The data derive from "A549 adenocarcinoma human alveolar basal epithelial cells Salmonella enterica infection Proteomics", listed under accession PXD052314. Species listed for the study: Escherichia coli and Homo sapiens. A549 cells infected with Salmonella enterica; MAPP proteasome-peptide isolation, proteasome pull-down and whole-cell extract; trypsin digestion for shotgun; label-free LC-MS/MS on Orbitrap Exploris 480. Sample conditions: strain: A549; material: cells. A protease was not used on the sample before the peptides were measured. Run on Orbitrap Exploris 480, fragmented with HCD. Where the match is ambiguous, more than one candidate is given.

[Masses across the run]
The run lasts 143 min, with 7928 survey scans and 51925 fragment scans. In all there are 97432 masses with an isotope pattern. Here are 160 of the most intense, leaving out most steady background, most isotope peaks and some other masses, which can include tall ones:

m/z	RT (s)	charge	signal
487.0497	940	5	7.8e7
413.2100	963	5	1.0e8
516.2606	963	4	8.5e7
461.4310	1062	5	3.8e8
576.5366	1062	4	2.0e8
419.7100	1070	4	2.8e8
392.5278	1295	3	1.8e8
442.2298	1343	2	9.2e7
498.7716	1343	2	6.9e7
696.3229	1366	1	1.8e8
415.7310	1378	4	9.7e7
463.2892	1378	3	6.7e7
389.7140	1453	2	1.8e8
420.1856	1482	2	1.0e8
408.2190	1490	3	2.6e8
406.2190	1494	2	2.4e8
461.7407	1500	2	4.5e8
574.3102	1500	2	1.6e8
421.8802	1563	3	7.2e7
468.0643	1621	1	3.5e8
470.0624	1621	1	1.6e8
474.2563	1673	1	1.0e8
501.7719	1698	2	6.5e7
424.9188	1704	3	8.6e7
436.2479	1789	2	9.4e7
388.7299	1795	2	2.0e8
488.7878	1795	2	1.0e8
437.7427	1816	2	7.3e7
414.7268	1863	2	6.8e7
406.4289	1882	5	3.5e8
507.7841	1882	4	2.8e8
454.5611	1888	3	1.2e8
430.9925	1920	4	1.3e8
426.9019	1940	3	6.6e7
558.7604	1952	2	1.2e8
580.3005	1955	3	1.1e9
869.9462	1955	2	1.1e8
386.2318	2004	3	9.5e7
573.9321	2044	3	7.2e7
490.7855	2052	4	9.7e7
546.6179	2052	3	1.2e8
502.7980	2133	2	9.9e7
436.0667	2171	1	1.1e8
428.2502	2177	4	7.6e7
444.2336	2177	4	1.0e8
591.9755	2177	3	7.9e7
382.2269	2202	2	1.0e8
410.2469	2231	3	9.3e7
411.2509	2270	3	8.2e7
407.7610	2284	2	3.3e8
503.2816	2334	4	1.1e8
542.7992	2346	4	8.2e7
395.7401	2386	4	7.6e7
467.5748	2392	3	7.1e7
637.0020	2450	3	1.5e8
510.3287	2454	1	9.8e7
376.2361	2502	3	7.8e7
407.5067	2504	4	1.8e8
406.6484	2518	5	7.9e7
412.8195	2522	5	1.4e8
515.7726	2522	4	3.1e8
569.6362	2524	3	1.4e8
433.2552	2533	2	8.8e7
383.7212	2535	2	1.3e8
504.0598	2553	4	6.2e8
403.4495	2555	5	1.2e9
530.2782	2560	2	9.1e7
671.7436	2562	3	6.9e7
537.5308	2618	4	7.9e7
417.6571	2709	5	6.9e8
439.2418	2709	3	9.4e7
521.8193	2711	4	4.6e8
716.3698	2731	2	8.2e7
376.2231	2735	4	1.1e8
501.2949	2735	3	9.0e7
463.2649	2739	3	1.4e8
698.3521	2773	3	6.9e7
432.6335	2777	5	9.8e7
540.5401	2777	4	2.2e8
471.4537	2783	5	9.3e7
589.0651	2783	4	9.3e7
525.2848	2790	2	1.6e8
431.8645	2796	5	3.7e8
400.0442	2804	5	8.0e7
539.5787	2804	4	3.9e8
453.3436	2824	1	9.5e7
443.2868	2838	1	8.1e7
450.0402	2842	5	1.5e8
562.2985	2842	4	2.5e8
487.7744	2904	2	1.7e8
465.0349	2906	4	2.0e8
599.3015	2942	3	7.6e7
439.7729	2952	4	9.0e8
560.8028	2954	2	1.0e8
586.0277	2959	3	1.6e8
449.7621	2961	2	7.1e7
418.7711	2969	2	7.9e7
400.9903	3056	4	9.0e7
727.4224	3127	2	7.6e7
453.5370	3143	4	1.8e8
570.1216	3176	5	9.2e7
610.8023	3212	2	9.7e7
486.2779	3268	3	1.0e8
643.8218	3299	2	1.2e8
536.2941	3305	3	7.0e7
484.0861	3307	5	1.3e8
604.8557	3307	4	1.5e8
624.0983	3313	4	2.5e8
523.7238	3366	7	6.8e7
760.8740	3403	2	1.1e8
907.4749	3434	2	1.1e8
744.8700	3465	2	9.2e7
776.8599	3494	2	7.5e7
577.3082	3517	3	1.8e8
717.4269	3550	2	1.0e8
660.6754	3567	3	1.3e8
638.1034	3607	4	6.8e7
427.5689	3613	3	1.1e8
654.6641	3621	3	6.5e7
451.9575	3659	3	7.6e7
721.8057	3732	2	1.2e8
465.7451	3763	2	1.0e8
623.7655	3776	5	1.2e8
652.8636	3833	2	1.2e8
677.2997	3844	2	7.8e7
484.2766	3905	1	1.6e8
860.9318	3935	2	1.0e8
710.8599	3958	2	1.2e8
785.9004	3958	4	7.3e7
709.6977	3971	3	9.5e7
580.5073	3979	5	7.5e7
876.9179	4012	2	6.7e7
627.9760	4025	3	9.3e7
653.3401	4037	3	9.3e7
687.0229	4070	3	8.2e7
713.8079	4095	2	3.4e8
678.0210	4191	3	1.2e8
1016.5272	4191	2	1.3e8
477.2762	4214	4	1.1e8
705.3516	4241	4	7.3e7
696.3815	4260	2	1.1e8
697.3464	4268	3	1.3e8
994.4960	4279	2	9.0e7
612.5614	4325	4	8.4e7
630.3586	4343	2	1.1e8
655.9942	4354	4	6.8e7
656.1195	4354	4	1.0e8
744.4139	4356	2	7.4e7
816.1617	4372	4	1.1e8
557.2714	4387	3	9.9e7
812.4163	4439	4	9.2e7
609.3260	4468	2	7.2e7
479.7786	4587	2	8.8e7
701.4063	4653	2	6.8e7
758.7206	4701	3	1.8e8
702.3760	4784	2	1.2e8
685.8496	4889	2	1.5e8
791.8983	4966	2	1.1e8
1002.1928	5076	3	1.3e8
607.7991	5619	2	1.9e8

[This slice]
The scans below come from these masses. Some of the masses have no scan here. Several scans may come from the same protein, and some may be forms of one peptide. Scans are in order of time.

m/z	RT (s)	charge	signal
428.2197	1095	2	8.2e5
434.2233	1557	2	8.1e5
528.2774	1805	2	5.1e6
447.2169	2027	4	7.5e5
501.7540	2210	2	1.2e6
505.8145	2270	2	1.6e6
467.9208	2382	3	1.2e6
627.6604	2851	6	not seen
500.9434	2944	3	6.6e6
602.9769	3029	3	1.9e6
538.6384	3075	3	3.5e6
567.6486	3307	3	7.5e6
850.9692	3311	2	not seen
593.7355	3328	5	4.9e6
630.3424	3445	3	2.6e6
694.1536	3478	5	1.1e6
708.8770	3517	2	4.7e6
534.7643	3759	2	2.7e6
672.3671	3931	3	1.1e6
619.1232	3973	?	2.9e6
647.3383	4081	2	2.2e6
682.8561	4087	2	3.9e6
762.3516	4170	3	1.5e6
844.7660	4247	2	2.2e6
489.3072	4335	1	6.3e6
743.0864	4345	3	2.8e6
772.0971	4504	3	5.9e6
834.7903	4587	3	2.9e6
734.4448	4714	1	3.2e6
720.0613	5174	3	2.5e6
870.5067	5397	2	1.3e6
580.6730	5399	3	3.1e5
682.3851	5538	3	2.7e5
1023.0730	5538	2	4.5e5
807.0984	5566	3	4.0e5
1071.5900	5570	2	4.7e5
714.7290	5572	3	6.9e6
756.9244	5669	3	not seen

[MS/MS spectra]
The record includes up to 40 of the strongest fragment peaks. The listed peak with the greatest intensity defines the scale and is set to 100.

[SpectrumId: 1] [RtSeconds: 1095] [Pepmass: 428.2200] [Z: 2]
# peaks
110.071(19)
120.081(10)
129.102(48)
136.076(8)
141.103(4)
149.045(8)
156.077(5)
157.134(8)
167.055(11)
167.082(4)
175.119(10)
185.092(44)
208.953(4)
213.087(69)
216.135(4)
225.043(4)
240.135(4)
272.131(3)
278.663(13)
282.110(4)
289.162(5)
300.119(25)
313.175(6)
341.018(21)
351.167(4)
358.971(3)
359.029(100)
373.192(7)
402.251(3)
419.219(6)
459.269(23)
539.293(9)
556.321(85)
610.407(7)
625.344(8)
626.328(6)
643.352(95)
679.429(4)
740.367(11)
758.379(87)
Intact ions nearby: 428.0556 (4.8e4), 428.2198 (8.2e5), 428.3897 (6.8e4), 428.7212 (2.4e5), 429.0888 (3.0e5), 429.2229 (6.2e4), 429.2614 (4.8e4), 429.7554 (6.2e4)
Peptide call: PDSPGLNR (almost certain, 99%)
Source protein: Sepiapterin reductase (SPR, P35270)
Labelled peaks:
175.12 y(1)
185.09 a(2)
213.09 b(2)
278.66 y(5)^2
282.11 b(3)-H2O
289.16 y(2)
300.12 b(3)
313.18 y(6)-H2O^2
459.27 y(4)
539.29 y(5)-NH3
556.32 y(5)
625.34 y(6)-H2O
626.33 y(6)-NH3
643.35 y(6)
740.37 y(7)-H2O
758.38 y(7)

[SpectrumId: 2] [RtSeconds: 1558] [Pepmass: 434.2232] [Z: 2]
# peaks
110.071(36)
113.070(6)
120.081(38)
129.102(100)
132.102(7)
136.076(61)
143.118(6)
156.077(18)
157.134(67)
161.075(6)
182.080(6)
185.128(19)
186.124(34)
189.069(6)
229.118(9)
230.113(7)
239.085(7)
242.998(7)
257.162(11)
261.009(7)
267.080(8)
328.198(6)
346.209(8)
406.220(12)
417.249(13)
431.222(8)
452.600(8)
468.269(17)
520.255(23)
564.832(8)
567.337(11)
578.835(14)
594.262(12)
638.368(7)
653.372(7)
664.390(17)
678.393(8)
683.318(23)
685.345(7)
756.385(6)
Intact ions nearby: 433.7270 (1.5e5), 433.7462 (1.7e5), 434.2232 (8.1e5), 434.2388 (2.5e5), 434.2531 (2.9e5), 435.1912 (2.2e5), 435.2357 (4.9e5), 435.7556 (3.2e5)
Peptide call: ALYCAGKAA (almost certain, 99%)
Source protein: Sepiapterin reductase (SPR, P35270)
Labelled peaks:
136.08 imm Y
157.13 a(2)
185.13 b(2)
257.16 internal-AGK
328.20 y(4)-H2O
346.21 y(4)
417.25 y(5)
520.26 y(6)
683.32 y(7)

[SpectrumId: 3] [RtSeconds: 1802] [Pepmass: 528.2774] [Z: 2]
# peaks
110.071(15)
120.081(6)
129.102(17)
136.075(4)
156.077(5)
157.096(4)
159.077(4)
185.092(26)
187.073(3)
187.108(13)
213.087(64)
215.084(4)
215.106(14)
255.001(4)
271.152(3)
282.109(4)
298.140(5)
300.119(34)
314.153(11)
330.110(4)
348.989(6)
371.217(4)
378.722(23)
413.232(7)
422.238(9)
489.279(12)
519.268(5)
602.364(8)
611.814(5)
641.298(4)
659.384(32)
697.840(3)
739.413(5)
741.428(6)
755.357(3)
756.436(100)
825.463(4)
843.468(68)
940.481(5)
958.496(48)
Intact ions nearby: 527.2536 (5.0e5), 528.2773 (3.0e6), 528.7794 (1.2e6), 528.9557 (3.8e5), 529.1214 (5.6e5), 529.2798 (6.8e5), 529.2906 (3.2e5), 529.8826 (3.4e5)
Compared with scan 1, the neutral mass is about 200.11 Da heavier. Recurring here: scan 1's b(2) and b(3). Moved by the same mass, divided by the ion's charge: that scan's y(2) to 489.28 (y(4) here), y(4) to 659.38 (y(6) here), y(5) to 756.44 (y(7) here), y(5)^2 to 378.72 (y(7)^2 here), y(6) to 843.47 (y(8) here).
Peptide call: PDSPGLNRTV (almost certain, 99%)
Source protein: Sepiapterin reductase (SPR, P35270)
Labelled peaks:
185.09 a(2)
213.09 b(2)
271.15 internal-NR
282.11 b(3)-H2O
300.12 b(3)
378.72 y(7)^2
413.23 y(8)-H2O^2
422.24 y(8)^2
489.28 y(4)
519.27 precursor-H2O^2
602.36 y(5)
659.38 y(6)
739.41 y(7)-NH3
756.44 y(7)
825.46 y(8)-H2O
843.47 y(8)
940.48 y(9)-H2O
958.50 y(9)

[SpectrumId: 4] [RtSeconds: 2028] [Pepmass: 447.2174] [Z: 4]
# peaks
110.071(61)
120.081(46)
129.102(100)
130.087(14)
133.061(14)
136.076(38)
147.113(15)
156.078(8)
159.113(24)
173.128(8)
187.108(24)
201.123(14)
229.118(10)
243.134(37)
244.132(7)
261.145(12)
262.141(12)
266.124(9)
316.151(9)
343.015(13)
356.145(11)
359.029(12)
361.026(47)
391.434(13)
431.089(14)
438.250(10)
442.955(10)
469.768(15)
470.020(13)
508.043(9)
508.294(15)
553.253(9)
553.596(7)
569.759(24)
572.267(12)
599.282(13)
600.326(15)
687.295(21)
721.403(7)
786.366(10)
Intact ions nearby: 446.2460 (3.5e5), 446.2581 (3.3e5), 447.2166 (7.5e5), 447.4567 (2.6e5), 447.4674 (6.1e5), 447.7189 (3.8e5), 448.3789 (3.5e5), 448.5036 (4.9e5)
Peptide call: KDEFKSGAHVDFYDK (almost certain, 99%)
Source protein: Sepiapterin reductase (SPR, P35270)
Labelled peaks:
110.07 imm H
120.08 imm F
129.10 y(1)-H2O
130.09 y(1)-NH3
136.08 imm Y
147.11 y(1)
244.13 b(2)
262.14 y(2)
266.12 internal-GAH
356.15 b(3)-NH3
442.96 precursor-NH3^4
553.25 y(14)^3
569.76 y(10)^2
572.27 y(4)
599.28 b(11)-NH3^2
687.30 y(5)
786.37 y(6)

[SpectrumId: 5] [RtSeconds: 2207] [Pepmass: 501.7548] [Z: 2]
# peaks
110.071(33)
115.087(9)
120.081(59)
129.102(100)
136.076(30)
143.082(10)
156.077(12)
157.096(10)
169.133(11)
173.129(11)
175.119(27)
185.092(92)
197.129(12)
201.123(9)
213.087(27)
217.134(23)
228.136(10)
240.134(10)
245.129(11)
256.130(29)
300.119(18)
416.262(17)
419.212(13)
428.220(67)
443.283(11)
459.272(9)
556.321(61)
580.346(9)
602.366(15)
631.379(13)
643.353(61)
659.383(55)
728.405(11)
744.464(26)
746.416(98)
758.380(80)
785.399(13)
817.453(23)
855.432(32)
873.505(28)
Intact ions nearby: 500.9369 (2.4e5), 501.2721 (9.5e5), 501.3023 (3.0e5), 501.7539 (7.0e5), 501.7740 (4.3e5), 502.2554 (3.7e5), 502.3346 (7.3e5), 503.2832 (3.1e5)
Compared with scan 1, the neutral mass is about 147.07 Da heavier. Recurring here: that scan's y(1), y(4), y(5), y(6) and y(7).
Peptide call: FPDSPGLNR (almost certain, 99%)
Source protein: Sepiapterin reductase (SPR, P35270)
Labelled peaks:
120.08 imm F
175.12 y(1)
217.13 a(2)
245.13 b(2)
300.12 internal-PDS
419.21 y(8)-H2O^2
428.22 y(8)^2
459.27 y(4)
556.32 y(5)
643.35 y(6)
758.38 y(7)
855.43 y(8)

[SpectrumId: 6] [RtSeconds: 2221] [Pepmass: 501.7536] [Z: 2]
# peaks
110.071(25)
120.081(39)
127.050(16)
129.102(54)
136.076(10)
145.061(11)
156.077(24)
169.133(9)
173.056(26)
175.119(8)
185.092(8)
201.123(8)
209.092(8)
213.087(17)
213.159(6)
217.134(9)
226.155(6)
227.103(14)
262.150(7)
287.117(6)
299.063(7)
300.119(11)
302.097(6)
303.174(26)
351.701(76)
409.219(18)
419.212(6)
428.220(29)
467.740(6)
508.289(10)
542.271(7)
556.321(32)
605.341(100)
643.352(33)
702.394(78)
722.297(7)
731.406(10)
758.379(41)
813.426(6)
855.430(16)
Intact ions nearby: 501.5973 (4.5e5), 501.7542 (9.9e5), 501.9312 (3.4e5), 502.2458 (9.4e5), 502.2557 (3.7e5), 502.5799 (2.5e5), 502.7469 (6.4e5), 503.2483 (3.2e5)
The same precursor as scan 5 and at about the same time. Recurring here: that scan's y(1), y(5), y(6), y(7), y(8) and y(8)^2.
Peptide call: FPDSPGLNR (almost certain, 99%)
Source protein: Sepiapterin reductase (SPR, P35270)
Labelled peaks:
120.08 imm F
175.12 y(1)
217.13 a(2)
300.12 internal-PDS
419.21 y(8)-H2O^2
428.22 y(8)^2
556.32 y(5)
643.35 y(6)
758.38 y(7)
855.43 y(8)

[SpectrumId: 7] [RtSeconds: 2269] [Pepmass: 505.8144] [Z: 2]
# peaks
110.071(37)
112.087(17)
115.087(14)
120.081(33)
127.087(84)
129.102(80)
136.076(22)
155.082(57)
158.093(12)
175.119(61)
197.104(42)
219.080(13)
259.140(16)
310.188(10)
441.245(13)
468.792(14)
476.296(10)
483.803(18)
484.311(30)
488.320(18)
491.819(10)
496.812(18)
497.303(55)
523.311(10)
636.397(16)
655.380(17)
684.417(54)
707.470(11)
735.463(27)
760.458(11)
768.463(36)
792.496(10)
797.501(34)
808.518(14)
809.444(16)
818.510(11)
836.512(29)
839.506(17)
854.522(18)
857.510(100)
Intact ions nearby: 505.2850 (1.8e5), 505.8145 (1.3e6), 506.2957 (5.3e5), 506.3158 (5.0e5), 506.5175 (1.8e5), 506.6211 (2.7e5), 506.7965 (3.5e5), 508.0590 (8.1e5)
Peptide call: RKIHTVTR (more likely than not, 75%)
Source protein: Cilia- and flagella-associated protein 144 (CFAP144, A6NL82), if the peptide is right
Labelled peaks:
110.07 imm H
112.09 imm R-NH3
158.09 y(1)-NH3
175.12 y(1)
259.14 y(2)-NH3
310.19 b(5)-NH3^2
496.81 precursor-H2O^2
497.30 precursor-NH3^2
636.40 b(5)
707.47 a(6)
735.46 b(6)
808.52 a(7)
836.51 b(7)
854.52 y(7)

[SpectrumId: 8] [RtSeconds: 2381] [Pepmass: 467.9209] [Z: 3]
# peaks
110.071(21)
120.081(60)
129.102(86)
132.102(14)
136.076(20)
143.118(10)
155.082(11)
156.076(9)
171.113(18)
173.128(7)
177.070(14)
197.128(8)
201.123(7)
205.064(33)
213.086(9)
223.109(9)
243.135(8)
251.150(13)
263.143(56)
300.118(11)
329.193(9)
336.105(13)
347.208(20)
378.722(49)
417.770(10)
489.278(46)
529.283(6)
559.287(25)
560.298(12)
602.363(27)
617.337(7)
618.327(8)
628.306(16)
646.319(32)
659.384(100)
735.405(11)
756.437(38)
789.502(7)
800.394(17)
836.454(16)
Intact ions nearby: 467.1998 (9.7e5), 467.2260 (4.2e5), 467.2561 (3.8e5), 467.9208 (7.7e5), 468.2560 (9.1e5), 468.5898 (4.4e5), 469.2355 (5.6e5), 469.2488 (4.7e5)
Against scan 3, the neutral mass is about 346.20 Da heavier. The peaks in common include scan 3's y(4), y(5), y(6), y(7) and y(7)^2. Shifted by that mass: that scan's b(2) to 559.29 (b(5) here), b(3) to 646.32 (b(6) here).
Peptide call: KAFPDSPGLNRTV (almost certain, 99%)
Source protein: Sepiapterin reductase (SPR, P35270)
Labelled peaks:
120.08 imm F
143.12 internal-GL-CO
155.08 internal-PG
171.11 internal-GL
201.12 y(2)-H2O
213.09 internal-PD
300.12 internal-PDS
329.19 b(3)-H2O
347.21 b(3)
378.72 y(7)^2
489.28 y(4)
559.29 b(5)
602.36 y(5)
618.33 a(6)
628.31 b(6)-H2O
646.32 b(6)
659.38 y(6)
756.44 y(7)
800.39 b(8)

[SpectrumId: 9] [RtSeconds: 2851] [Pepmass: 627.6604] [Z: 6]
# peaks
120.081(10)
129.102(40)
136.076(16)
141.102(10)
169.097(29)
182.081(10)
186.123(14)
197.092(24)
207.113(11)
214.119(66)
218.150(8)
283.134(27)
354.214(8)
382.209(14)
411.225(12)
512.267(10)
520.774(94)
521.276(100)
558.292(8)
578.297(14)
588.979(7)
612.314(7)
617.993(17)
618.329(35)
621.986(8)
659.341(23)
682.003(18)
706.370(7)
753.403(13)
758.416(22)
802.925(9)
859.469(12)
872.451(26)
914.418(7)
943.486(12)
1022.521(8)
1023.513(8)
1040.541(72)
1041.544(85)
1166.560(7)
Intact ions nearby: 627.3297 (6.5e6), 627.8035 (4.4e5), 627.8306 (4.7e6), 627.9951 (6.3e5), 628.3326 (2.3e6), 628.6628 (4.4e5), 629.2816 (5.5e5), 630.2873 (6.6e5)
Peptide call: no reliable match
A peptide near this m/z would explain some peaks: VNPANVTFKTY (2+, m/z 627.33): y(1) 182.08, b(2) 214.12, b(4) 382.21, y(3) 411.23, y(4) 558.29, y(5) 659.34, y(7) 872.45, y(8) 943.49, y(9) 1040.54

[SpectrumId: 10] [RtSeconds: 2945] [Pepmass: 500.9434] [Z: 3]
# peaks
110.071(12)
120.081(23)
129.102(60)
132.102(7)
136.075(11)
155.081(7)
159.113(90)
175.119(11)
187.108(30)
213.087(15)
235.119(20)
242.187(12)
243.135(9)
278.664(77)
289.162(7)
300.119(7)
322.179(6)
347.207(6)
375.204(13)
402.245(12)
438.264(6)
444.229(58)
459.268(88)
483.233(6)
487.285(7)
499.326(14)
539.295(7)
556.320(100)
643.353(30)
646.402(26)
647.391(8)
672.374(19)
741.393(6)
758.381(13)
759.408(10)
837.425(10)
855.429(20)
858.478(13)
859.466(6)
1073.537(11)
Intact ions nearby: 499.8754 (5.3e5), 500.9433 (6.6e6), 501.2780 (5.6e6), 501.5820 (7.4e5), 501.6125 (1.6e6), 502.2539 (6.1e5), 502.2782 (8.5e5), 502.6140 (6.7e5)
Relative to scan 5, the neutral mass is about 498.31 Da heavier. Recurring here: scan 5's y(1), y(4), y(5), y(6), y(7) and y(8).
Peptide call: SVLKAFPDSPGLNR (almost certain, 99%)
Source protein: Sepiapterin reductase (SPR, P35270)
Labelled peaks:
120.08 imm F
155.08 internal-PG
159.11 a(2)
175.12 y(1)
187.11 b(2)
213.09 internal-PD
242.19 internal-LK
278.66 y(5)^2
289.16 y(2)
300.12 internal-PDS
322.18 y(6)^2
347.21 internal-KAF
402.25 y(3)
459.27 y(4)
499.33 b(5)
539.30 y(5)-NH3
556.32 y(5)
643.35 y(6)
758.38 y(7)
837.43 y(8)-H2O
855.43 y(8)
858.48 b(8)
1073.54 y(10)

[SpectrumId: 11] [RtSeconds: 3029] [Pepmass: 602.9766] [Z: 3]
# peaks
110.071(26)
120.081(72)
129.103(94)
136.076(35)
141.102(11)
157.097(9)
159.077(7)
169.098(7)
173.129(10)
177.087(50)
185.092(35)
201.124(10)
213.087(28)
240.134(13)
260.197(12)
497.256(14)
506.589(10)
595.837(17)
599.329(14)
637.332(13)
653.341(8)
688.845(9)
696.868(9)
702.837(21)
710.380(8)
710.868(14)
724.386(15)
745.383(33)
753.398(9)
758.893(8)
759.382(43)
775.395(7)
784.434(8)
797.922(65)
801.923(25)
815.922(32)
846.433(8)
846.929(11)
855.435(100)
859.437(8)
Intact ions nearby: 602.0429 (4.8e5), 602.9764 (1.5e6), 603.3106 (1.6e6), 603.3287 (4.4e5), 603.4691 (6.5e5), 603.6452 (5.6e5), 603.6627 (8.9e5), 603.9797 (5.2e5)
Peptide call: PDFQETRPRNYILSA (almost certain, 99%)
Source protein: Endophilin-B2 (SH3GLB2, Q9NR46)
Labelled peaks:
120.08 imm F
136.08 imm Y
159.08 y(2)-H2O
173.13 internal-LS-CO
177.09 y(2)
185.09 a(2)
201.12 internal-LS
213.09 b(2)
595.84 y(10)^2
702.84 b(11)^2
724.39 y(12)^2
759.38 b(12)^2
797.92 y(13)^2
815.92 b(13)^2
846.43 y(14)-H2O^2
846.93 y(14)-NH3^2
855.44 y(14)^2
859.44 b(14)^2

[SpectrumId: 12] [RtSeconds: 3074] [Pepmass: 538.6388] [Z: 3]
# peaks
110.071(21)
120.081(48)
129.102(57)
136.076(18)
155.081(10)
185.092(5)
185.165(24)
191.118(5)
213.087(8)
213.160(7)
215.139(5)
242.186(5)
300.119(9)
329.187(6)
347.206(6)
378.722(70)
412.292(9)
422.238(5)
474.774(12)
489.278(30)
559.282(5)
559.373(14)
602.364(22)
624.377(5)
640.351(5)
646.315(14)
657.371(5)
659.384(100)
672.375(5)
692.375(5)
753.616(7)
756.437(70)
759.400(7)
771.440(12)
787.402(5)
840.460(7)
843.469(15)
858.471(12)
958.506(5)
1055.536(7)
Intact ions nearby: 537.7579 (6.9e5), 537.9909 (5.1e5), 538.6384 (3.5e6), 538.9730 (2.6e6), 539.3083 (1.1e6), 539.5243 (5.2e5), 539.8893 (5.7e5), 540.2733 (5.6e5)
Against scan 8, this peptide measures about 212.15 Da heavier. The peaks in common include that scan's y(4), y(5), y(6), y(7) and y(7)^2. Shifted by that mass: scan 8's b(5) to 771.44 (b(7) here), b(6) to 858.47 (b(8) here).
Peptide call: VLKAFPDSPGLNRTV (almost certain, 99%)
Source protein: Sepiapterin reductase (SPR, P35270)
Labelled peaks:
120.08 imm F
155.08 internal-PG
185.09 internal-SP
185.17 a(2)
213.09 internal-PD
213.16 b(2)
242.19 internal-LK
300.12 internal-PDS
347.21 internal-KAF
378.72 y(7)^2
412.29 b(4)
422.24 y(8)^2
489.28 y(4)
602.36 y(5)
659.38 y(6)
692.38 y(13)-H2O^2
756.44 y(7)
771.44 b(7)
840.46 b(8)-H2O
843.47 y(8)
858.47 b(8)

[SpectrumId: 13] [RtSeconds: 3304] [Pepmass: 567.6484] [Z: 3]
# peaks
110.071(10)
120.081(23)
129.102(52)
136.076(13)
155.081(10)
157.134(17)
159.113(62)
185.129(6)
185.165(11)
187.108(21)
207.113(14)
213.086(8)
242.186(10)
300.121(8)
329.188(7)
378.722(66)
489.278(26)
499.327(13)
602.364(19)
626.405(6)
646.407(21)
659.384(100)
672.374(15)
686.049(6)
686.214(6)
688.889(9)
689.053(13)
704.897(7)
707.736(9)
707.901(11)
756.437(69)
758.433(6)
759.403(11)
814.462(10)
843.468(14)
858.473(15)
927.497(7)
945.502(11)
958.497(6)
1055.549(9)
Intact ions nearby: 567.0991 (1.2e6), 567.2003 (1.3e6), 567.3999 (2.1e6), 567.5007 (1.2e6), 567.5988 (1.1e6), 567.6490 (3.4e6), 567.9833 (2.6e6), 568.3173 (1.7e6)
Against scan 12, the neutral mass is about 87.03 Da heavier. Recurring here: scan 12's y(4), y(5), y(6), y(7), y(7)^2 and y(8). Shifted by that mass: scan 12's b(4) to 499.33 (b(5) here), b(7) to 858.47 (b(8) here), b(8) to 945.50 (b(9) here).
Peptide call: SVLKAFPDSPGLNRTV (almost certain, 99%)
Source protein: Sepiapterin reductase (SPR, P35270)
Labelled peaks:
120.08 imm F
155.08 internal-PG
159.11 a(2)
187.11 b(2)
213.09 internal-PD
242.19 internal-LK
300.12 internal-PDS
378.72 y(7)^2
489.28 y(4)
499.33 b(5)
602.36 y(5)
659.38 y(6)
756.44 y(7)
843.47 y(8)
858.47 b(8)
927.50 b(9)-H2O
945.50 b(9)
958.50 y(9)
1055.55 y(10)

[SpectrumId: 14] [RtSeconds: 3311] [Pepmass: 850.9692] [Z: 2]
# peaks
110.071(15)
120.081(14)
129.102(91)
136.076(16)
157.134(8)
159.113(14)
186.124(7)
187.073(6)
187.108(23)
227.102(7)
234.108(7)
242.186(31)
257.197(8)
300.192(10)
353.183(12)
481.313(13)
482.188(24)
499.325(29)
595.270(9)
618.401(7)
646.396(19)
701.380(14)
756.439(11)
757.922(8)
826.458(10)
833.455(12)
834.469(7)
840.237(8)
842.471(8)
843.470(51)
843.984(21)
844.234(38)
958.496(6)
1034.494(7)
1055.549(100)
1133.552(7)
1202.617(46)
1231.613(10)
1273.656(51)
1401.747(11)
The same neutral mass as scan 13, at another charge and at about the same time. The peaks in common include that scan's b(2), b(5), y(7), y(8), y(9) and y(10).
Peptide call: SVLKAFPDSPGLNRTV (almost certain, 99%)
Source protein: Sepiapterin reductase (SPR, P35270)
Labelled peaks:
120.08 imm F
159.11 a(2)
187.11 b(2)
242.19 internal-LK
300.19 b(3)
481.31 b(5)-H2O
499.33 b(5)
618.40 a(6)
646.40 b(6)
701.38 y(13)^2
756.44 y(7)
757.92 y(14)^2
843.47 y(8)
958.50 y(9)
1055.55 y(10)
1202.62 y(11)
1273.66 y(12)
1401.75 y(13)

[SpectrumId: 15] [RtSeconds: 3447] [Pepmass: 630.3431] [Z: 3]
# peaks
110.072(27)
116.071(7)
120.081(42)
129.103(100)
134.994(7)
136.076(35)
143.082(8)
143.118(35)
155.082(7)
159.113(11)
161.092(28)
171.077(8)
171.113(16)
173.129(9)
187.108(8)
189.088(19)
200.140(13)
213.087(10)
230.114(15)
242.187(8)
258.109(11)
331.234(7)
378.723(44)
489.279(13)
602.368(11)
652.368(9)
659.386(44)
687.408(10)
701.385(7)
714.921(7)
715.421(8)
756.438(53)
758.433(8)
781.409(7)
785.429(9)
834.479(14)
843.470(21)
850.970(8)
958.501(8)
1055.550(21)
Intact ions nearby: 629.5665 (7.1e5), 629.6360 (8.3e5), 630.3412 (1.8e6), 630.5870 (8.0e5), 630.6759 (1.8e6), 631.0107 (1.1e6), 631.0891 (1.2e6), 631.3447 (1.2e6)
Against scan 14, this peptide measures about 188.08 Da heavier. The peaks in common include that scan's y(7), y(8), y(9), y(10) and y(13)^2. Shifted by that mass: that scan's b(5) to 687.41 (b(7) here), b(6) to 834.48 (b(8) here).
Peptide call: TSSVLKAFPDSPGLNRTV (almost certain, 99%)
Source protein: Sepiapterin reductase (SPR, P35270)
Labelled peaks:
120.08 imm F
143.12 internal-GL-CO
155.08 internal-PG
159.11 internal-SV-CO
161.09 a(2)
171.08 b(2)-H2O
171.11 internal-GL
187.11 internal-SV
189.09 b(2)
200.14 internal-KA
213.09 internal-PD
242.19 internal-LK
258.11 b(3)-H2O
378.72 y(7)^2
489.28 y(4)
602.37 y(5)
659.39 y(6)
687.41 b(7)
701.39 y(13)^2
756.44 y(7)
834.48 b(8)
843.47 y(8)
850.97 y(16)^2
958.50 y(9)
1055.55 y(10)

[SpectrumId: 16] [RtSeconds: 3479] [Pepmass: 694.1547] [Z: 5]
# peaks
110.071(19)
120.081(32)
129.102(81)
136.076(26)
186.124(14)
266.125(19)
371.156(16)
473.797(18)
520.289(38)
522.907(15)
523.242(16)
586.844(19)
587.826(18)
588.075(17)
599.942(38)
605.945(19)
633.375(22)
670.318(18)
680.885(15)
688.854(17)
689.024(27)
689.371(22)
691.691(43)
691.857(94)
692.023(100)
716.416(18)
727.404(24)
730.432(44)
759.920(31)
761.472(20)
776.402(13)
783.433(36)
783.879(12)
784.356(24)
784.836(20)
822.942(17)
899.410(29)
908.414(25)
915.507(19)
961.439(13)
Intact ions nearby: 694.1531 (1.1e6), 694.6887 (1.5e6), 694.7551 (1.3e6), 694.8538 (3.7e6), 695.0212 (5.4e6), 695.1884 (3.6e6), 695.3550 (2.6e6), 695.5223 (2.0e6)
Peptide call: unknown

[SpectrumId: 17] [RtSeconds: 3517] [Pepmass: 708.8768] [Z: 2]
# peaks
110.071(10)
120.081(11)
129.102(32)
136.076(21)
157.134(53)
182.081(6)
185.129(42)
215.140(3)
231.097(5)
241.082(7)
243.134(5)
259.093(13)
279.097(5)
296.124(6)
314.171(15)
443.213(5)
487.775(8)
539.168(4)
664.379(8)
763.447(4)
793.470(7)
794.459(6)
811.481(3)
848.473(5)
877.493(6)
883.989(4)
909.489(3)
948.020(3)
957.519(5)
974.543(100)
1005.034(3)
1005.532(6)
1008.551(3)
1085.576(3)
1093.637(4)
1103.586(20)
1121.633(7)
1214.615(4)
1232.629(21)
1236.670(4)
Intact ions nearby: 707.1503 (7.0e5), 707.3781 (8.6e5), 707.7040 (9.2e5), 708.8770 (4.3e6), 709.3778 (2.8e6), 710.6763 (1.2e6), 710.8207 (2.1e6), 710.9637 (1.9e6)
Peptide call: ALEEPNVRVLNY (almost certain, 99%)
Source protein: Sepiapterin reductase (SPR, P35270)
Labelled peaks:
136.08 imm Y
157.13 a(2)
182.08 y(1)
185.13 b(2)
215.14 internal-LE-CO
231.10 internal-EE-CO
241.08 internal-EE-H2O
243.13 internal-LE
259.09 internal-EE
279.10 y(2)-NH3
296.12 y(2)
314.17 b(3)
443.21 b(4)
487.78 y(8)^2
664.38 y(5)
763.45 y(6)
877.49 y(7)
957.52 y(8)-NH3
974.54 y(8)
1008.55 b(9)
1085.58 y(9)-H2O
1093.64 a(10)
1103.59 y(9)
1121.63 b(10)
1214.62 y(10)-H2O
1232.63 y(10)

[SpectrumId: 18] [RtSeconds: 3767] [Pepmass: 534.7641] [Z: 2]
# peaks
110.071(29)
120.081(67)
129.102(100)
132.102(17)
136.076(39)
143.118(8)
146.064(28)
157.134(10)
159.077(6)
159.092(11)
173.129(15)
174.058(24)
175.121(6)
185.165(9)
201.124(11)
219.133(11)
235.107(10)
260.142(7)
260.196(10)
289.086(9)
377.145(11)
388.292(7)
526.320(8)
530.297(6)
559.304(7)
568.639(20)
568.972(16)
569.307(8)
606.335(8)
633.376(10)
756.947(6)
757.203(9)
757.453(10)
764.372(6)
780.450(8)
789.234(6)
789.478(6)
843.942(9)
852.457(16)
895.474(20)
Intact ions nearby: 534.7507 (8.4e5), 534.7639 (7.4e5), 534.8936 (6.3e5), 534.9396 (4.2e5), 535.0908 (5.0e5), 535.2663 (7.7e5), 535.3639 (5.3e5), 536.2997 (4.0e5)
Peptide call: [Acetyl]-MDFNMKKL (almost certain, 99%)
Source protein: Endophilin-B2 (SH3GLB2, Q9NR46)
Labelled peaks:
120.08 imm F
132.10 y(1)
146.06 a(1)
174.06 b(1)
260.20 y(2)
289.09 b(2)
377.15 internal-DFN
388.29 y(3)
633.38 y(5)
780.45 y(6)
895.47 y(7)

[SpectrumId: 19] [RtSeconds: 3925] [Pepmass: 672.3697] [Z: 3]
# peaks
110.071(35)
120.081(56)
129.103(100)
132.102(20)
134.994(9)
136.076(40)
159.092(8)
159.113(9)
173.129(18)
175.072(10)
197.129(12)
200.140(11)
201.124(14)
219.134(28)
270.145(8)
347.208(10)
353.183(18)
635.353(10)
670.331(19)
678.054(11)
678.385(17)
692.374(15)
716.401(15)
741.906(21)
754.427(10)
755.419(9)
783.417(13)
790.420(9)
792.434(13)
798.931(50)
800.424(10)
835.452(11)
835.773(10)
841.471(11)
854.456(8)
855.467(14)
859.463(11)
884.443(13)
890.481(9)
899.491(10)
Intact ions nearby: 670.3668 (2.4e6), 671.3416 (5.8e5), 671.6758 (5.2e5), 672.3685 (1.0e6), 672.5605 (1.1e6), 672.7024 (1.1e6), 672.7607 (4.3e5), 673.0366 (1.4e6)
Peptide call: KAFPDSPGLNRTVVNISSL (highly likely, 90%)
Source protein: Sepiapterin reductase (SPR, P35270)
Labelled peaks:
120.08 imm F
132.10 y(1)
200.14 b(2)
201.12 y(2)-H2O
219.13 y(2)
347.21 b(3)
692.37 b(13)^2
741.91 b(14)^2
790.42 b(15)-NH3^2
798.93 b(15)^2
855.47 b(16)^2
890.48 b(17)-NH3^2

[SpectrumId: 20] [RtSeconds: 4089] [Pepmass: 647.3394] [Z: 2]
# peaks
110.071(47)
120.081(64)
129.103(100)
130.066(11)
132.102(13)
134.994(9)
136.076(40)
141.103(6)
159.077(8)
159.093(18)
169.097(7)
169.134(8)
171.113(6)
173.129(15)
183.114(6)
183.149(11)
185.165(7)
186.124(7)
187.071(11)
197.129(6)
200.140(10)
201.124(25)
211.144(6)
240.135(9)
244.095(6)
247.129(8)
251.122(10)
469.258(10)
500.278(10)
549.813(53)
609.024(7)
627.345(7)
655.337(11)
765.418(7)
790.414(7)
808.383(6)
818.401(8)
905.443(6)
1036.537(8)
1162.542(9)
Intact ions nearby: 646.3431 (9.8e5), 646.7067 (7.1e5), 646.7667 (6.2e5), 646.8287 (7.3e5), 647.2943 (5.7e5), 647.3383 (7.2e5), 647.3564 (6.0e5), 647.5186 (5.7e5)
Peptide call: GSLGDVSKGFVDL (highly likely, 90%)
Source protein: Sepiapterin reductase (SPR, P35270)
Labelled peaks:
120.08 imm F
132.10 y(1)
240.14 b(3)-H2O
247.13 y(2)
765.42 y(7)
1036.54 y(10)

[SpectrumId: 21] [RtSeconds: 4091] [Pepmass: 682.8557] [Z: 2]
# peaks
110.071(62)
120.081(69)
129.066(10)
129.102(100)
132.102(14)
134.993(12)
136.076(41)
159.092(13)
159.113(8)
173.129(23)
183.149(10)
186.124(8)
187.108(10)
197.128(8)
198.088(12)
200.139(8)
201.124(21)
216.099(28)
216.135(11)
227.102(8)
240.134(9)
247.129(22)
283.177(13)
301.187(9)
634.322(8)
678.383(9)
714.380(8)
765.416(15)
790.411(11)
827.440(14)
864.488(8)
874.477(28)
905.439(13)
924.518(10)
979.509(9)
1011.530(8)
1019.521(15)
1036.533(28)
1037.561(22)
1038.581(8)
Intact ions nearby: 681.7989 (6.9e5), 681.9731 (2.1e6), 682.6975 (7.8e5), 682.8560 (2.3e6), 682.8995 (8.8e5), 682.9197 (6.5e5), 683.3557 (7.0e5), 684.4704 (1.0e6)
Compared with scan 20, the neutral mass is about 71.03 Da heavier. Recurring here: that scan's y(1), y(2), y(7) and y(10).
Peptide call: AGSLGDVSKGFVDL (almost certain, 99%)
Source protein: Sepiapterin reductase (SPR, P35270)
Labelled peaks:
120.08 imm F
129.07 b(2)
132.10 y(1)
198.09 b(3)-H2O
216.10 b(3)
247.13 y(2)
678.38 y(6)
765.42 y(7)
864.49 y(8)
979.51 y(9)
1019.52 b(11)
1036.53 y(10)

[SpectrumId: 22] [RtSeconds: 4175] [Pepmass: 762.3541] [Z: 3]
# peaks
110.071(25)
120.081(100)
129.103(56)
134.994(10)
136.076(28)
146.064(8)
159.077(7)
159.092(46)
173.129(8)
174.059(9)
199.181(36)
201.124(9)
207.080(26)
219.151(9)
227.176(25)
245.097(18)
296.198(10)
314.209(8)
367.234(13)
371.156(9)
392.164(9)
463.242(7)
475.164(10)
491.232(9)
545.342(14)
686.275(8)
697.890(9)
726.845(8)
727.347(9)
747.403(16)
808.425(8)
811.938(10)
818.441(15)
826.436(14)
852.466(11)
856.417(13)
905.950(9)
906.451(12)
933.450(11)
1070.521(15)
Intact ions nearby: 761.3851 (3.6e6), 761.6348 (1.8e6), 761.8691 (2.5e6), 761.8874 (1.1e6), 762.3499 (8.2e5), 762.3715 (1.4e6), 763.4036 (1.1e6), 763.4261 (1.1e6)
Peptide call: [Acetyl]-MDWVMKHNGPNDASDGTVRL (highly likely, 90%)
Source protein: Heterogeneous nuclear ribonucleoprotein H3 (HNRNPH3, P31942)
Labelled peaks:
110.07 imm H
146.06 a(1)
159.09 imm W
174.06 b(1)
475.16 b(3)
545.34 y(5)
726.85 y(14)^2
727.35 y(14)^2+i
747.40 y(7)
818.44 y(8)
856.42 y(16)^2
905.95 y(17)^2
906.45 y(17)^2+i

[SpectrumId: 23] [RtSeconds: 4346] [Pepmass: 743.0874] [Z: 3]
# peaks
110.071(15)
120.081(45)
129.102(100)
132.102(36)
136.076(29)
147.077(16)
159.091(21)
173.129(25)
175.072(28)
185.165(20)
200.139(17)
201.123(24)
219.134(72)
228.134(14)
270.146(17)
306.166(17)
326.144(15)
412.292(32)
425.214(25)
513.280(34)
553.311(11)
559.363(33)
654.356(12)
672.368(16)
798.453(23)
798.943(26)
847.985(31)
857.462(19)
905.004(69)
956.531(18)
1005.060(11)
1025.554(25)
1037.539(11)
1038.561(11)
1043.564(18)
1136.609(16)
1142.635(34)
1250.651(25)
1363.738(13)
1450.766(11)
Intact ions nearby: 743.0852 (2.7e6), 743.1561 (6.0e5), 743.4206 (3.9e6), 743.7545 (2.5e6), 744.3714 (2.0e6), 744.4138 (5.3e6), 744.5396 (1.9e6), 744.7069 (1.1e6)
Against scan 19, this peptide measures about 212.15 Da heavier. Shared peaks include that scan's y(1) and y(2). Shifted by that mass, divided by the ion's charge: that scan's b(2) to 412.29 (b(4) here), b(3) to 559.36 (b(5) here), b(13)^2 to 798.45 (b(15)^2 here), b(14)^2 to 847.99 (b(16)^2 here), b(15)^2 to 905.00 (b(17)^2 here).
Peptide call: VLKAFPDSPGLNRTVVNISSL (highly likely, 90%)
Source protein: Sepiapterin reductase (SPR, P35270)
Labelled peaks:
120.08 imm F
132.10 y(1)
185.17 a(2)
201.12 y(2)-H2O
219.13 y(2)
306.17 y(3)
412.29 b(4)
559.36 b(5)
672.37 y(19)^3
798.45 b(15)^2
847.99 b(16)^2
905.00 b(17)^2
1005.06 b(19)^2

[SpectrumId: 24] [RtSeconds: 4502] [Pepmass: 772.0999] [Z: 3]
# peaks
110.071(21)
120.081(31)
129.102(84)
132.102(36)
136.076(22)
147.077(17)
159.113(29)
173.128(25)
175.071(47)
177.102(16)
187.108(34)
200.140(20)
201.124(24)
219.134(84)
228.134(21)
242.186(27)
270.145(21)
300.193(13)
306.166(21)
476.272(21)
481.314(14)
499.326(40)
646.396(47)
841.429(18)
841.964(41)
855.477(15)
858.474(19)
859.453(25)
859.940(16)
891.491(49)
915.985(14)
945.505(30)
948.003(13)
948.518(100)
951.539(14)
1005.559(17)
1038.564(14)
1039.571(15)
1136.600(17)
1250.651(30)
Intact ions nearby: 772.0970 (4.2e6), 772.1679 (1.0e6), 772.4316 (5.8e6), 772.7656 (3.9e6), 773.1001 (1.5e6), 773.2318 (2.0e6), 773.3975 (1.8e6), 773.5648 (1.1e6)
Against scan 23, the neutral mass is about 87.04 Da heavier. The peaks in common include that scan's y(1), y(2) and y(3). Shifted by that mass, divided by the ion's charge: that scan's b(4) to 499.33 (b(5) here), b(5) to 646.40 (b(6) here), b(15)^2 to 841.96 (b(16)^2 here), b(16)^2 to 891.49 (b(17)^2 here), b(17)^2 to 948.52 (b(18)^2 here).
Peptide call: SVLKAFPDSPGLNRTVVNISSL (almost certain, 99%)
Source protein: Sepiapterin reductase (SPR, P35270)
Labelled peaks:
120.08 imm F
132.10 y(1)
147.08 internal-SS-CO
159.11 a(2)
175.07 internal-SS
187.11 b(2)
200.14 internal-KA
201.12 y(2)-H2O
219.13 y(2)
228.13 internal-LN
242.19 internal-LK
300.19 b(3)
306.17 y(3)
481.31 b(5)-H2O
499.33 b(5)
646.40 b(6)
841.96 b(16)^2
858.47 b(8)
891.49 b(17)^2
945.51 b(9)
948.52 b(18)^2
1039.57 b(20)-H2O^2

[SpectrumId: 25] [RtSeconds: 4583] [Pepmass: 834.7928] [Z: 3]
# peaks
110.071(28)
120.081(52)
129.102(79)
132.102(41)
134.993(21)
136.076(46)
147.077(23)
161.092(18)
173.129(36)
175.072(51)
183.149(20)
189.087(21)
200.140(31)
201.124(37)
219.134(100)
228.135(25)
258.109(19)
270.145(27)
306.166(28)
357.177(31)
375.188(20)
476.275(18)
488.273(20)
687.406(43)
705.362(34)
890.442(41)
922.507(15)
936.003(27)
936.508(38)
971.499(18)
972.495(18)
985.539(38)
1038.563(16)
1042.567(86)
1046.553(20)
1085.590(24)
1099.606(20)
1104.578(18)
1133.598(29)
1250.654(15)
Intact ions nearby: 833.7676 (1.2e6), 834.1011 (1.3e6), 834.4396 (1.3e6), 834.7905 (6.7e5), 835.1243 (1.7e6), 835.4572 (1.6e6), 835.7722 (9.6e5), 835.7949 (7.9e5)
Relative to scan 24, this peptide measures about 188.08 Da heavier. Recurring here: scan 24's y(1), y(2) and y(3). Shifted by that mass, divided by the ion's charge: scan 24's b(2) to 375.19 (b(4) here), b(3) to 488.27 (b(5) here), b(5) to 687.41 (b(7) here), b(8) to 1046.55 (b(10) here), b(16)^2 to 936.00 (b(18)^2 here).
Peptide call: TSSVLKAFPDSPGLNRTVVNISSL (almost certain, 99%)
Source protein: Sepiapterin reductase (SPR, P35270)
Labelled peaks:
120.08 imm F
132.10 y(1)
147.08 internal-SS-CO
161.09 a(2)
175.07 internal-SS
189.09 b(2)
200.14 internal-KA
201.12 y(2)-H2O
219.13 y(2)
228.14 internal-LN
258.11 b(3)-H2O
306.17 y(3)
357.18 b(4)-H2O
375.19 b(4)
488.27 b(5)
687.41 b(7)
936.00 b(18)^2
936.51 b(18)^2+i
985.54 b(19)^2
1042.57 b(20)^2
1046.55 b(10)
1085.59 y(10)-NH3

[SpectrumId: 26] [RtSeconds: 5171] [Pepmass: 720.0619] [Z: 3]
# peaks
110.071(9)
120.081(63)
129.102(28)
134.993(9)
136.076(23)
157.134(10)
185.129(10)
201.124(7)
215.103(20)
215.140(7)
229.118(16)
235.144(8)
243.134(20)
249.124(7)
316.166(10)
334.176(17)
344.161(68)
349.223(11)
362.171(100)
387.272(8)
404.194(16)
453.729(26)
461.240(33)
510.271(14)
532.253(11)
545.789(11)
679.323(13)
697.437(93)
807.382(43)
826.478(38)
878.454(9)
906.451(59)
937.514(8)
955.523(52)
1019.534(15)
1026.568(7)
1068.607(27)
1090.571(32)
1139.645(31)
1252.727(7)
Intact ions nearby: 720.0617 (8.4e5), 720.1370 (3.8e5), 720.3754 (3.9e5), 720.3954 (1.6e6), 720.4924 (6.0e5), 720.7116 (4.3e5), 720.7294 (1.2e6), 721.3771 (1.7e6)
Peptide call: RDM[Oxidation]LFQVLALEEPNVRVL (almost certain, 99%)
Source protein: Sepiapterin reductase (SPR, P35270)
Labelled peaks:
120.08 imm F
157.13 internal-LA-CO
185.13 internal-LA
215.14 internal-LE-CO
243.13 internal-LE
349.22 y(6)^2
387.27 y(3)
404.19 b(6)^2
453.73 b(7)^2
510.27 b(8)^2
532.25 b(4)
545.79 b(9)^2
679.32 b(5)
697.44 y(6)
807.38 b(6)
826.48 y(7)
878.45 a(7)
906.45 b(7)
937.51 y(8)-H2O
955.52 y(8)
1019.53 b(8)
1026.57 b(9)-CH4SO
1068.61 y(9)
1090.57 b(9)
1139.65 y(10)
1252.73 y(11)

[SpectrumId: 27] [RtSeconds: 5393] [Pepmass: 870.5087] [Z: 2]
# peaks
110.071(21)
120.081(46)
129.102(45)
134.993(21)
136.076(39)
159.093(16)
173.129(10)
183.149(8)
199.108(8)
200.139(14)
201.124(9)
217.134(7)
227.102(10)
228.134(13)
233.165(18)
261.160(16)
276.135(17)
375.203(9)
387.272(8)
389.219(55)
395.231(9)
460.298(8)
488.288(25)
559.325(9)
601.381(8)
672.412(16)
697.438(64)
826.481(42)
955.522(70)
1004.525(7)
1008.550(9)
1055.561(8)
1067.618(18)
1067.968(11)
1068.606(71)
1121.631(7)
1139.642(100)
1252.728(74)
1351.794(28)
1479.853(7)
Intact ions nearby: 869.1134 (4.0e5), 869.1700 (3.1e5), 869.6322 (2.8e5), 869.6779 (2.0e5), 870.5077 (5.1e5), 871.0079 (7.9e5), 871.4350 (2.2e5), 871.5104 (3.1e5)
Compared with scan 26, the neutral mass is about 418.16 Da lighter. Recurring here: scan 26's y(3), y(6), y(7), y(8), y(9), y(10) and y(11). Moved by the same mass: scan 26's b(5) to 261.16 (b(2) here), b(6) to 389.22 (b(3) here), b(7) to 488.29 (b(4) here), b(9) to 672.41 (b(6) here).
Peptide call: LFQVLALEEPNVRVL (almost certain, 99%)
Source protein: Sepiapterin reductase (SPR, P35270)
Labelled peaks:
120.08 imm F
199.11 internal-EP-CO
200.14 internal-QV-CO
227.10 internal-EP
228.13 internal-QV
233.17 a(2)
261.16 b(2)
276.14 internal-FQ
375.20 internal-FQV
387.27 y(3)
389.22 b(3)
488.29 b(4)
672.41 b(6)
697.44 y(6)
826.48 y(7)
955.52 y(8)
1068.61 y(9)
1121.63 y(10)-H2O
1139.64 y(10)
1252.73 y(11)
1351.79 y(12)
1479.85 y(13)

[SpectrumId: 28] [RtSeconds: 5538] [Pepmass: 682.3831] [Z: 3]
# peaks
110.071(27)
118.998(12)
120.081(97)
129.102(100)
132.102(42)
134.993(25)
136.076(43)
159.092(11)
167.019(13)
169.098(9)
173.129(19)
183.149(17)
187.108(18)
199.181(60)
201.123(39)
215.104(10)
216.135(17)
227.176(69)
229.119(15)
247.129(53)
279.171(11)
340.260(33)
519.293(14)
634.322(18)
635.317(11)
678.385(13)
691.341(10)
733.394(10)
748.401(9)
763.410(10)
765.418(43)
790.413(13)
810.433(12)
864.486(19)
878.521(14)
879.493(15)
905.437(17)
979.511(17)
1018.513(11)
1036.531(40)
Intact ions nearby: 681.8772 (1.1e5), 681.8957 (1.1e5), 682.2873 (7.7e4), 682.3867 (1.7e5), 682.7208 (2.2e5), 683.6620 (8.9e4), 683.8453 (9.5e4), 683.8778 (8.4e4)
Relative to scan 21, the neutral mass is about 680.43 Da heavier. Recurring here: scan 21's y(1), y(2), y(6), y(7), y(8), y(9) and y(10).
Peptide call: LLLINNAGSLGDVSKGFVDL (highly likely, 90%)
Source protein: Sepiapterin reductase (SPR, P35270)
Labelled peaks:
120.08 imm F
132.10 y(1)
169.10 internal-VS-H2O
173.13 internal-SL-CO
187.11 internal-VS
199.18 a(2)
201.12 internal-SL
215.10 internal-DV
216.14 internal-SK
227.18 b(2)
229.12 y(2)-H2O
247.13 y(2)
340.26 b(3)
678.39 y(6)
765.42 y(7)
864.49 y(8)
879.49 b(9)-NH3
979.51 y(9)
1018.51 y(10)-H2O
1036.53 y(10)

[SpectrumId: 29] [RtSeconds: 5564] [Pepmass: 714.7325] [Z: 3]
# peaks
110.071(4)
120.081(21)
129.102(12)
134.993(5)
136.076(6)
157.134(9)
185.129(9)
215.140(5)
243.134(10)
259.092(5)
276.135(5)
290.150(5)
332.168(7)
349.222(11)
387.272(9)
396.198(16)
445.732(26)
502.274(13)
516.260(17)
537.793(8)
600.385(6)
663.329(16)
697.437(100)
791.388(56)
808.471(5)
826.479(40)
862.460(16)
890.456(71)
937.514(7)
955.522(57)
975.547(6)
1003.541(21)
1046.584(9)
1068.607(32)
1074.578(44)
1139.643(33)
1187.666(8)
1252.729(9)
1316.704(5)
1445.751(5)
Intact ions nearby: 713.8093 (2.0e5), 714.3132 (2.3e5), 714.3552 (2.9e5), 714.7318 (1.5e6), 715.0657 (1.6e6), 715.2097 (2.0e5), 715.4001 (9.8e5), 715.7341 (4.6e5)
Relative to scan 26, this peptide measures about 15.99 Da lighter. Shared peaks include scan 26's y(3), y(6), y(6)^2, y(7), y(8), y(9), y(10) and y(11). Shifted by that mass, divided by the ion's charge: scan 26's b(4) to 516.26, b(5) to 663.33, b(6) to 791.39, b(6)^2 to 396.20, b(7) to 890.46.
Peptide call: RDMLFQVLALEEPNVRVL (almost certain, 99%)
Source protein: Sepiapterin reductase (SPR, P35270)
Labelled peaks:
120.08 imm F
157.13 internal-LA-CO
185.13 internal-LA
215.14 internal-LE-CO
243.13 internal-LE
259.09 internal-EE
276.14 internal-FQ
332.17 b(5)^2
349.22 y(6)^2
387.27 y(3)
396.20 b(6)^2
445.73 b(7)^2
502.27 b(8)^2
516.26 b(4)
537.79 b(9)^2
600.39 y(5)
663.33 b(5)
697.44 y(6)
791.39 b(6)
808.47 y(7)-H2O
826.48 y(7)
862.46 a(7)
890.46 b(7)
937.51 y(8)-H2O
955.52 y(8)
975.55 a(8)
1003.54 b(8)
1046.58 a(9)
1068.61 y(9)
1074.58 b(9)
1139.64 y(10)
1187.67 b(10)
1252.73 y(11)
1316.70 b(11)
1445.75 b(12)

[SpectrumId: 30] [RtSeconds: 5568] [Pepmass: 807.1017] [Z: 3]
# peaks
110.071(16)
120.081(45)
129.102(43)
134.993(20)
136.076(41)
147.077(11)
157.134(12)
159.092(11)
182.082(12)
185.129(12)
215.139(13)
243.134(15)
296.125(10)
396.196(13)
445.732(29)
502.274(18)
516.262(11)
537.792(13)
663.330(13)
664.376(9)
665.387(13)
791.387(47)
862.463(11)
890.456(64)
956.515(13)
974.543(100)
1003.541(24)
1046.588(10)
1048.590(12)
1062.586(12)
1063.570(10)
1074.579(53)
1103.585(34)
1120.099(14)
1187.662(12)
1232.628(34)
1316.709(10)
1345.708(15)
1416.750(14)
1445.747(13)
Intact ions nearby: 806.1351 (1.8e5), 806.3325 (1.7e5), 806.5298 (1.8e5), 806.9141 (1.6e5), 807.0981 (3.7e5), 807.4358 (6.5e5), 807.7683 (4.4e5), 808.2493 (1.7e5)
Against scan 29, this peptide measures about 277.11 Da heavier. Recurring here: scan 29's b(7)^2, b(8), b(8)^2, b(9), b(9)^2, b(10), b(11) and b(12). Shifted by that mass: scan 29's y(3) to 664.38 (y(5) here), y(6) to 974.54 (y(8) here), y(7) to 1103.59 (y(9) here), y(8) to 1232.63 (y(10) here), y(9) to 1345.71 (y(11) here).
Peptide call: RDMLFQVLALEEPNVRVLNY (almost certain, 99%)
Source protein: Sepiapterin reductase (SPR, P35270)
Labelled peaks:
120.08 imm F
136.08 imm Y
157.13 internal-LA-CO
182.08 y(1)
185.13 internal-LA
215.14 internal-LE-CO
243.13 internal-LE
296.13 y(2)
396.20 b(6)^2
445.73 b(7)^2
502.27 b(8)^2
516.26 b(4)
537.79 b(9)^2
663.33 b(5)
664.38 y(5)
791.39 b(6)
862.46 a(7)
890.46 b(7)
956.52 b(16)^2
974.54 y(8)
1003.54 b(8)
1046.59 a(9)
1062.59 b(18)^2
1074.58 b(9)
1103.59 y(9)
1187.66 b(10)
1232.63 y(10)
1316.71 b(11)
1345.71 y(11)
1416.75 y(12)
1445.75 b(12)

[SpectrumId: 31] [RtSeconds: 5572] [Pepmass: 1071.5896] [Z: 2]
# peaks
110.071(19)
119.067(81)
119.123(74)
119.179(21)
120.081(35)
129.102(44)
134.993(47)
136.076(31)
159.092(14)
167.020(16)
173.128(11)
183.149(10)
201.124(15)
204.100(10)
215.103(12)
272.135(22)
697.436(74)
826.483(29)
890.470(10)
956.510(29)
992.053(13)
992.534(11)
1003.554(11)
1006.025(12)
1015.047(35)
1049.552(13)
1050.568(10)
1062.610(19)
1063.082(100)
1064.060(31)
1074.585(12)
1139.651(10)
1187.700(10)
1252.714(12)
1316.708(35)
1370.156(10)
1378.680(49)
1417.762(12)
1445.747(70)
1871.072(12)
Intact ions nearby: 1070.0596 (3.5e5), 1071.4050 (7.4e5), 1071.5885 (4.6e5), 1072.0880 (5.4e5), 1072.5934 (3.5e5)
Same neutral mass as scan 29, in a different charge state and at about the same time. Shared peaks include scan 29's b(8), b(9), b(11), b(12), y(6), y(7), y(10) and y(11).
Peptide call: RDMLFQVLALEEPNVRVL (highly likely, 90%)
Source protein: Sepiapterin reductase (SPR, P35270)
Labelled peaks:
120.08 imm F
272.14 b(2)
697.44 y(6)
826.48 y(7)
890.47 b(7)
956.51 b(16)^2
1003.55 b(8)
1006.03 b(17)^2
1063.08 precursor-NH3^2
1074.59 b(9)
1139.65 y(10)
1252.71 y(11)
1316.71 b(11)
1417.76 a(12)
1445.75 b(12)
1871.07 y(16)

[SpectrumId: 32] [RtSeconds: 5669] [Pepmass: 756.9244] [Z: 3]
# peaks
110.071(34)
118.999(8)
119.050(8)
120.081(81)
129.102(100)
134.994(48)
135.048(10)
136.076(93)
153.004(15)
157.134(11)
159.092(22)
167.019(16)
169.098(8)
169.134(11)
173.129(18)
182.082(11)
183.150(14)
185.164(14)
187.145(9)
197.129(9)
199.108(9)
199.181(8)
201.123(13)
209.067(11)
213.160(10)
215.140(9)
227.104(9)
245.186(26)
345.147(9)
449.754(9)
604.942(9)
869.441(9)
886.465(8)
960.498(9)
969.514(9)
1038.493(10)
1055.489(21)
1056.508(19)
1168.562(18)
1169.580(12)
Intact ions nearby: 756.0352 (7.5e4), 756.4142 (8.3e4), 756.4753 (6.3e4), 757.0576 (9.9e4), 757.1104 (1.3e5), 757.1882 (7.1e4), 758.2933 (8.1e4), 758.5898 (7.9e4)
Peptide call: unassigned

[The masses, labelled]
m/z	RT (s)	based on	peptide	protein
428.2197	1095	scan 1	PDSPGLNR	SPR
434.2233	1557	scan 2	ALYCAGKAA	SPR
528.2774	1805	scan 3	PDSPGLNRTV	SPR
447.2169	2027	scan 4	KDEFKSGAHVDFYDK	SPR
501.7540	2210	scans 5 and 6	FPDSPGLNR	SPR
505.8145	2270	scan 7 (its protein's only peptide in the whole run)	RKIHTVTR (uncertain)	CFAP144, if the peptide is right (rests on one peptide)
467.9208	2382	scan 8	KAFPDSPGLNRTV	SPR
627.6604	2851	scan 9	not assigned	-
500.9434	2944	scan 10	SVLKAFPDSPGLNR	SPR
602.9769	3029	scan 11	PDFQETRPRNYILSA	SH3GLB2
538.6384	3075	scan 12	VLKAFPDSPGLNRTV	SPR
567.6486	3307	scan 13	SVLKAFPDSPGLNRTV	SPR
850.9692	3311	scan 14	SVLKAFPDSPGLNRTV	SPR
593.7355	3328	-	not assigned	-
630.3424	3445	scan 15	TSSVLKAFPDSPGLNRTV	SPR
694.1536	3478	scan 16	not assigned	-
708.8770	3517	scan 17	ALEEPNVRVLNY	SPR
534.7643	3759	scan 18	[Acetyl]-MDFNMKKL	SH3GLB2
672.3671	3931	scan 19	KAFPDSPGLNRTVVNISSL	SPR
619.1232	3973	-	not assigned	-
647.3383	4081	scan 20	GSLGDVSKGFVDL	SPR
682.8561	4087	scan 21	AGSLGDVSKGFVDL	SPR
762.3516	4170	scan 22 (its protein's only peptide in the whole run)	[Acetyl]-MDWVMKHNGPNDASDGTVRL	HNRNPH3 (rests on one peptide)
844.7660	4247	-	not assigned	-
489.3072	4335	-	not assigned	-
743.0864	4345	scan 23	VLKAFPDSPGLNRTVVNISSL	SPR
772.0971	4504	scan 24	SVLKAFPDSPGLNRTVVNISSL	SPR
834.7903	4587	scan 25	TSSVLKAFPDSPGLNRTVVNISSL	SPR
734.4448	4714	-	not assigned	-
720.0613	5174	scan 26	RDM[Oxidation]LFQVLALEEPNVRVL	SPR
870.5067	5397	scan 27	LFQVLALEEPNVRVL	SPR
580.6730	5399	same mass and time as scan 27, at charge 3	LFQVLALEEPNVRVL	SPR
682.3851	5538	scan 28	LLLINNAGSLGDVSKGFVDL	SPR
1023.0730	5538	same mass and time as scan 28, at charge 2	LLLINNAGSLGDVSKGFVDL	SPR
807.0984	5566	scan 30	RDMLFQVLALEEPNVRVLNY	SPR
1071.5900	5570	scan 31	RDMLFQVLALEEPNVRVL	SPR
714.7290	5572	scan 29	RDMLFQVLALEEPNVRVL	SPR
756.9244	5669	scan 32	not assigned	-

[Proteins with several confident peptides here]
- Scans 1, 2, 3, 4, 5, 6, 8, 10, 12, 13, 14, 15, 17, 19, 20, 21, 23, 24, 25, 26, 27, 28, 29, 30 and 31: 21 peptides of Sepiapterin reductase (SPR, P35270). These scans cover residues 95-114, 135-158, 168-196 and 247-261 of its 261 residues.
- Scans 11 and 18: 2 peptides of Endophilin-B2 (SH3GLB2, Q9NR46). These scans cover residues 1-8 and 190-204 of its 395 residues.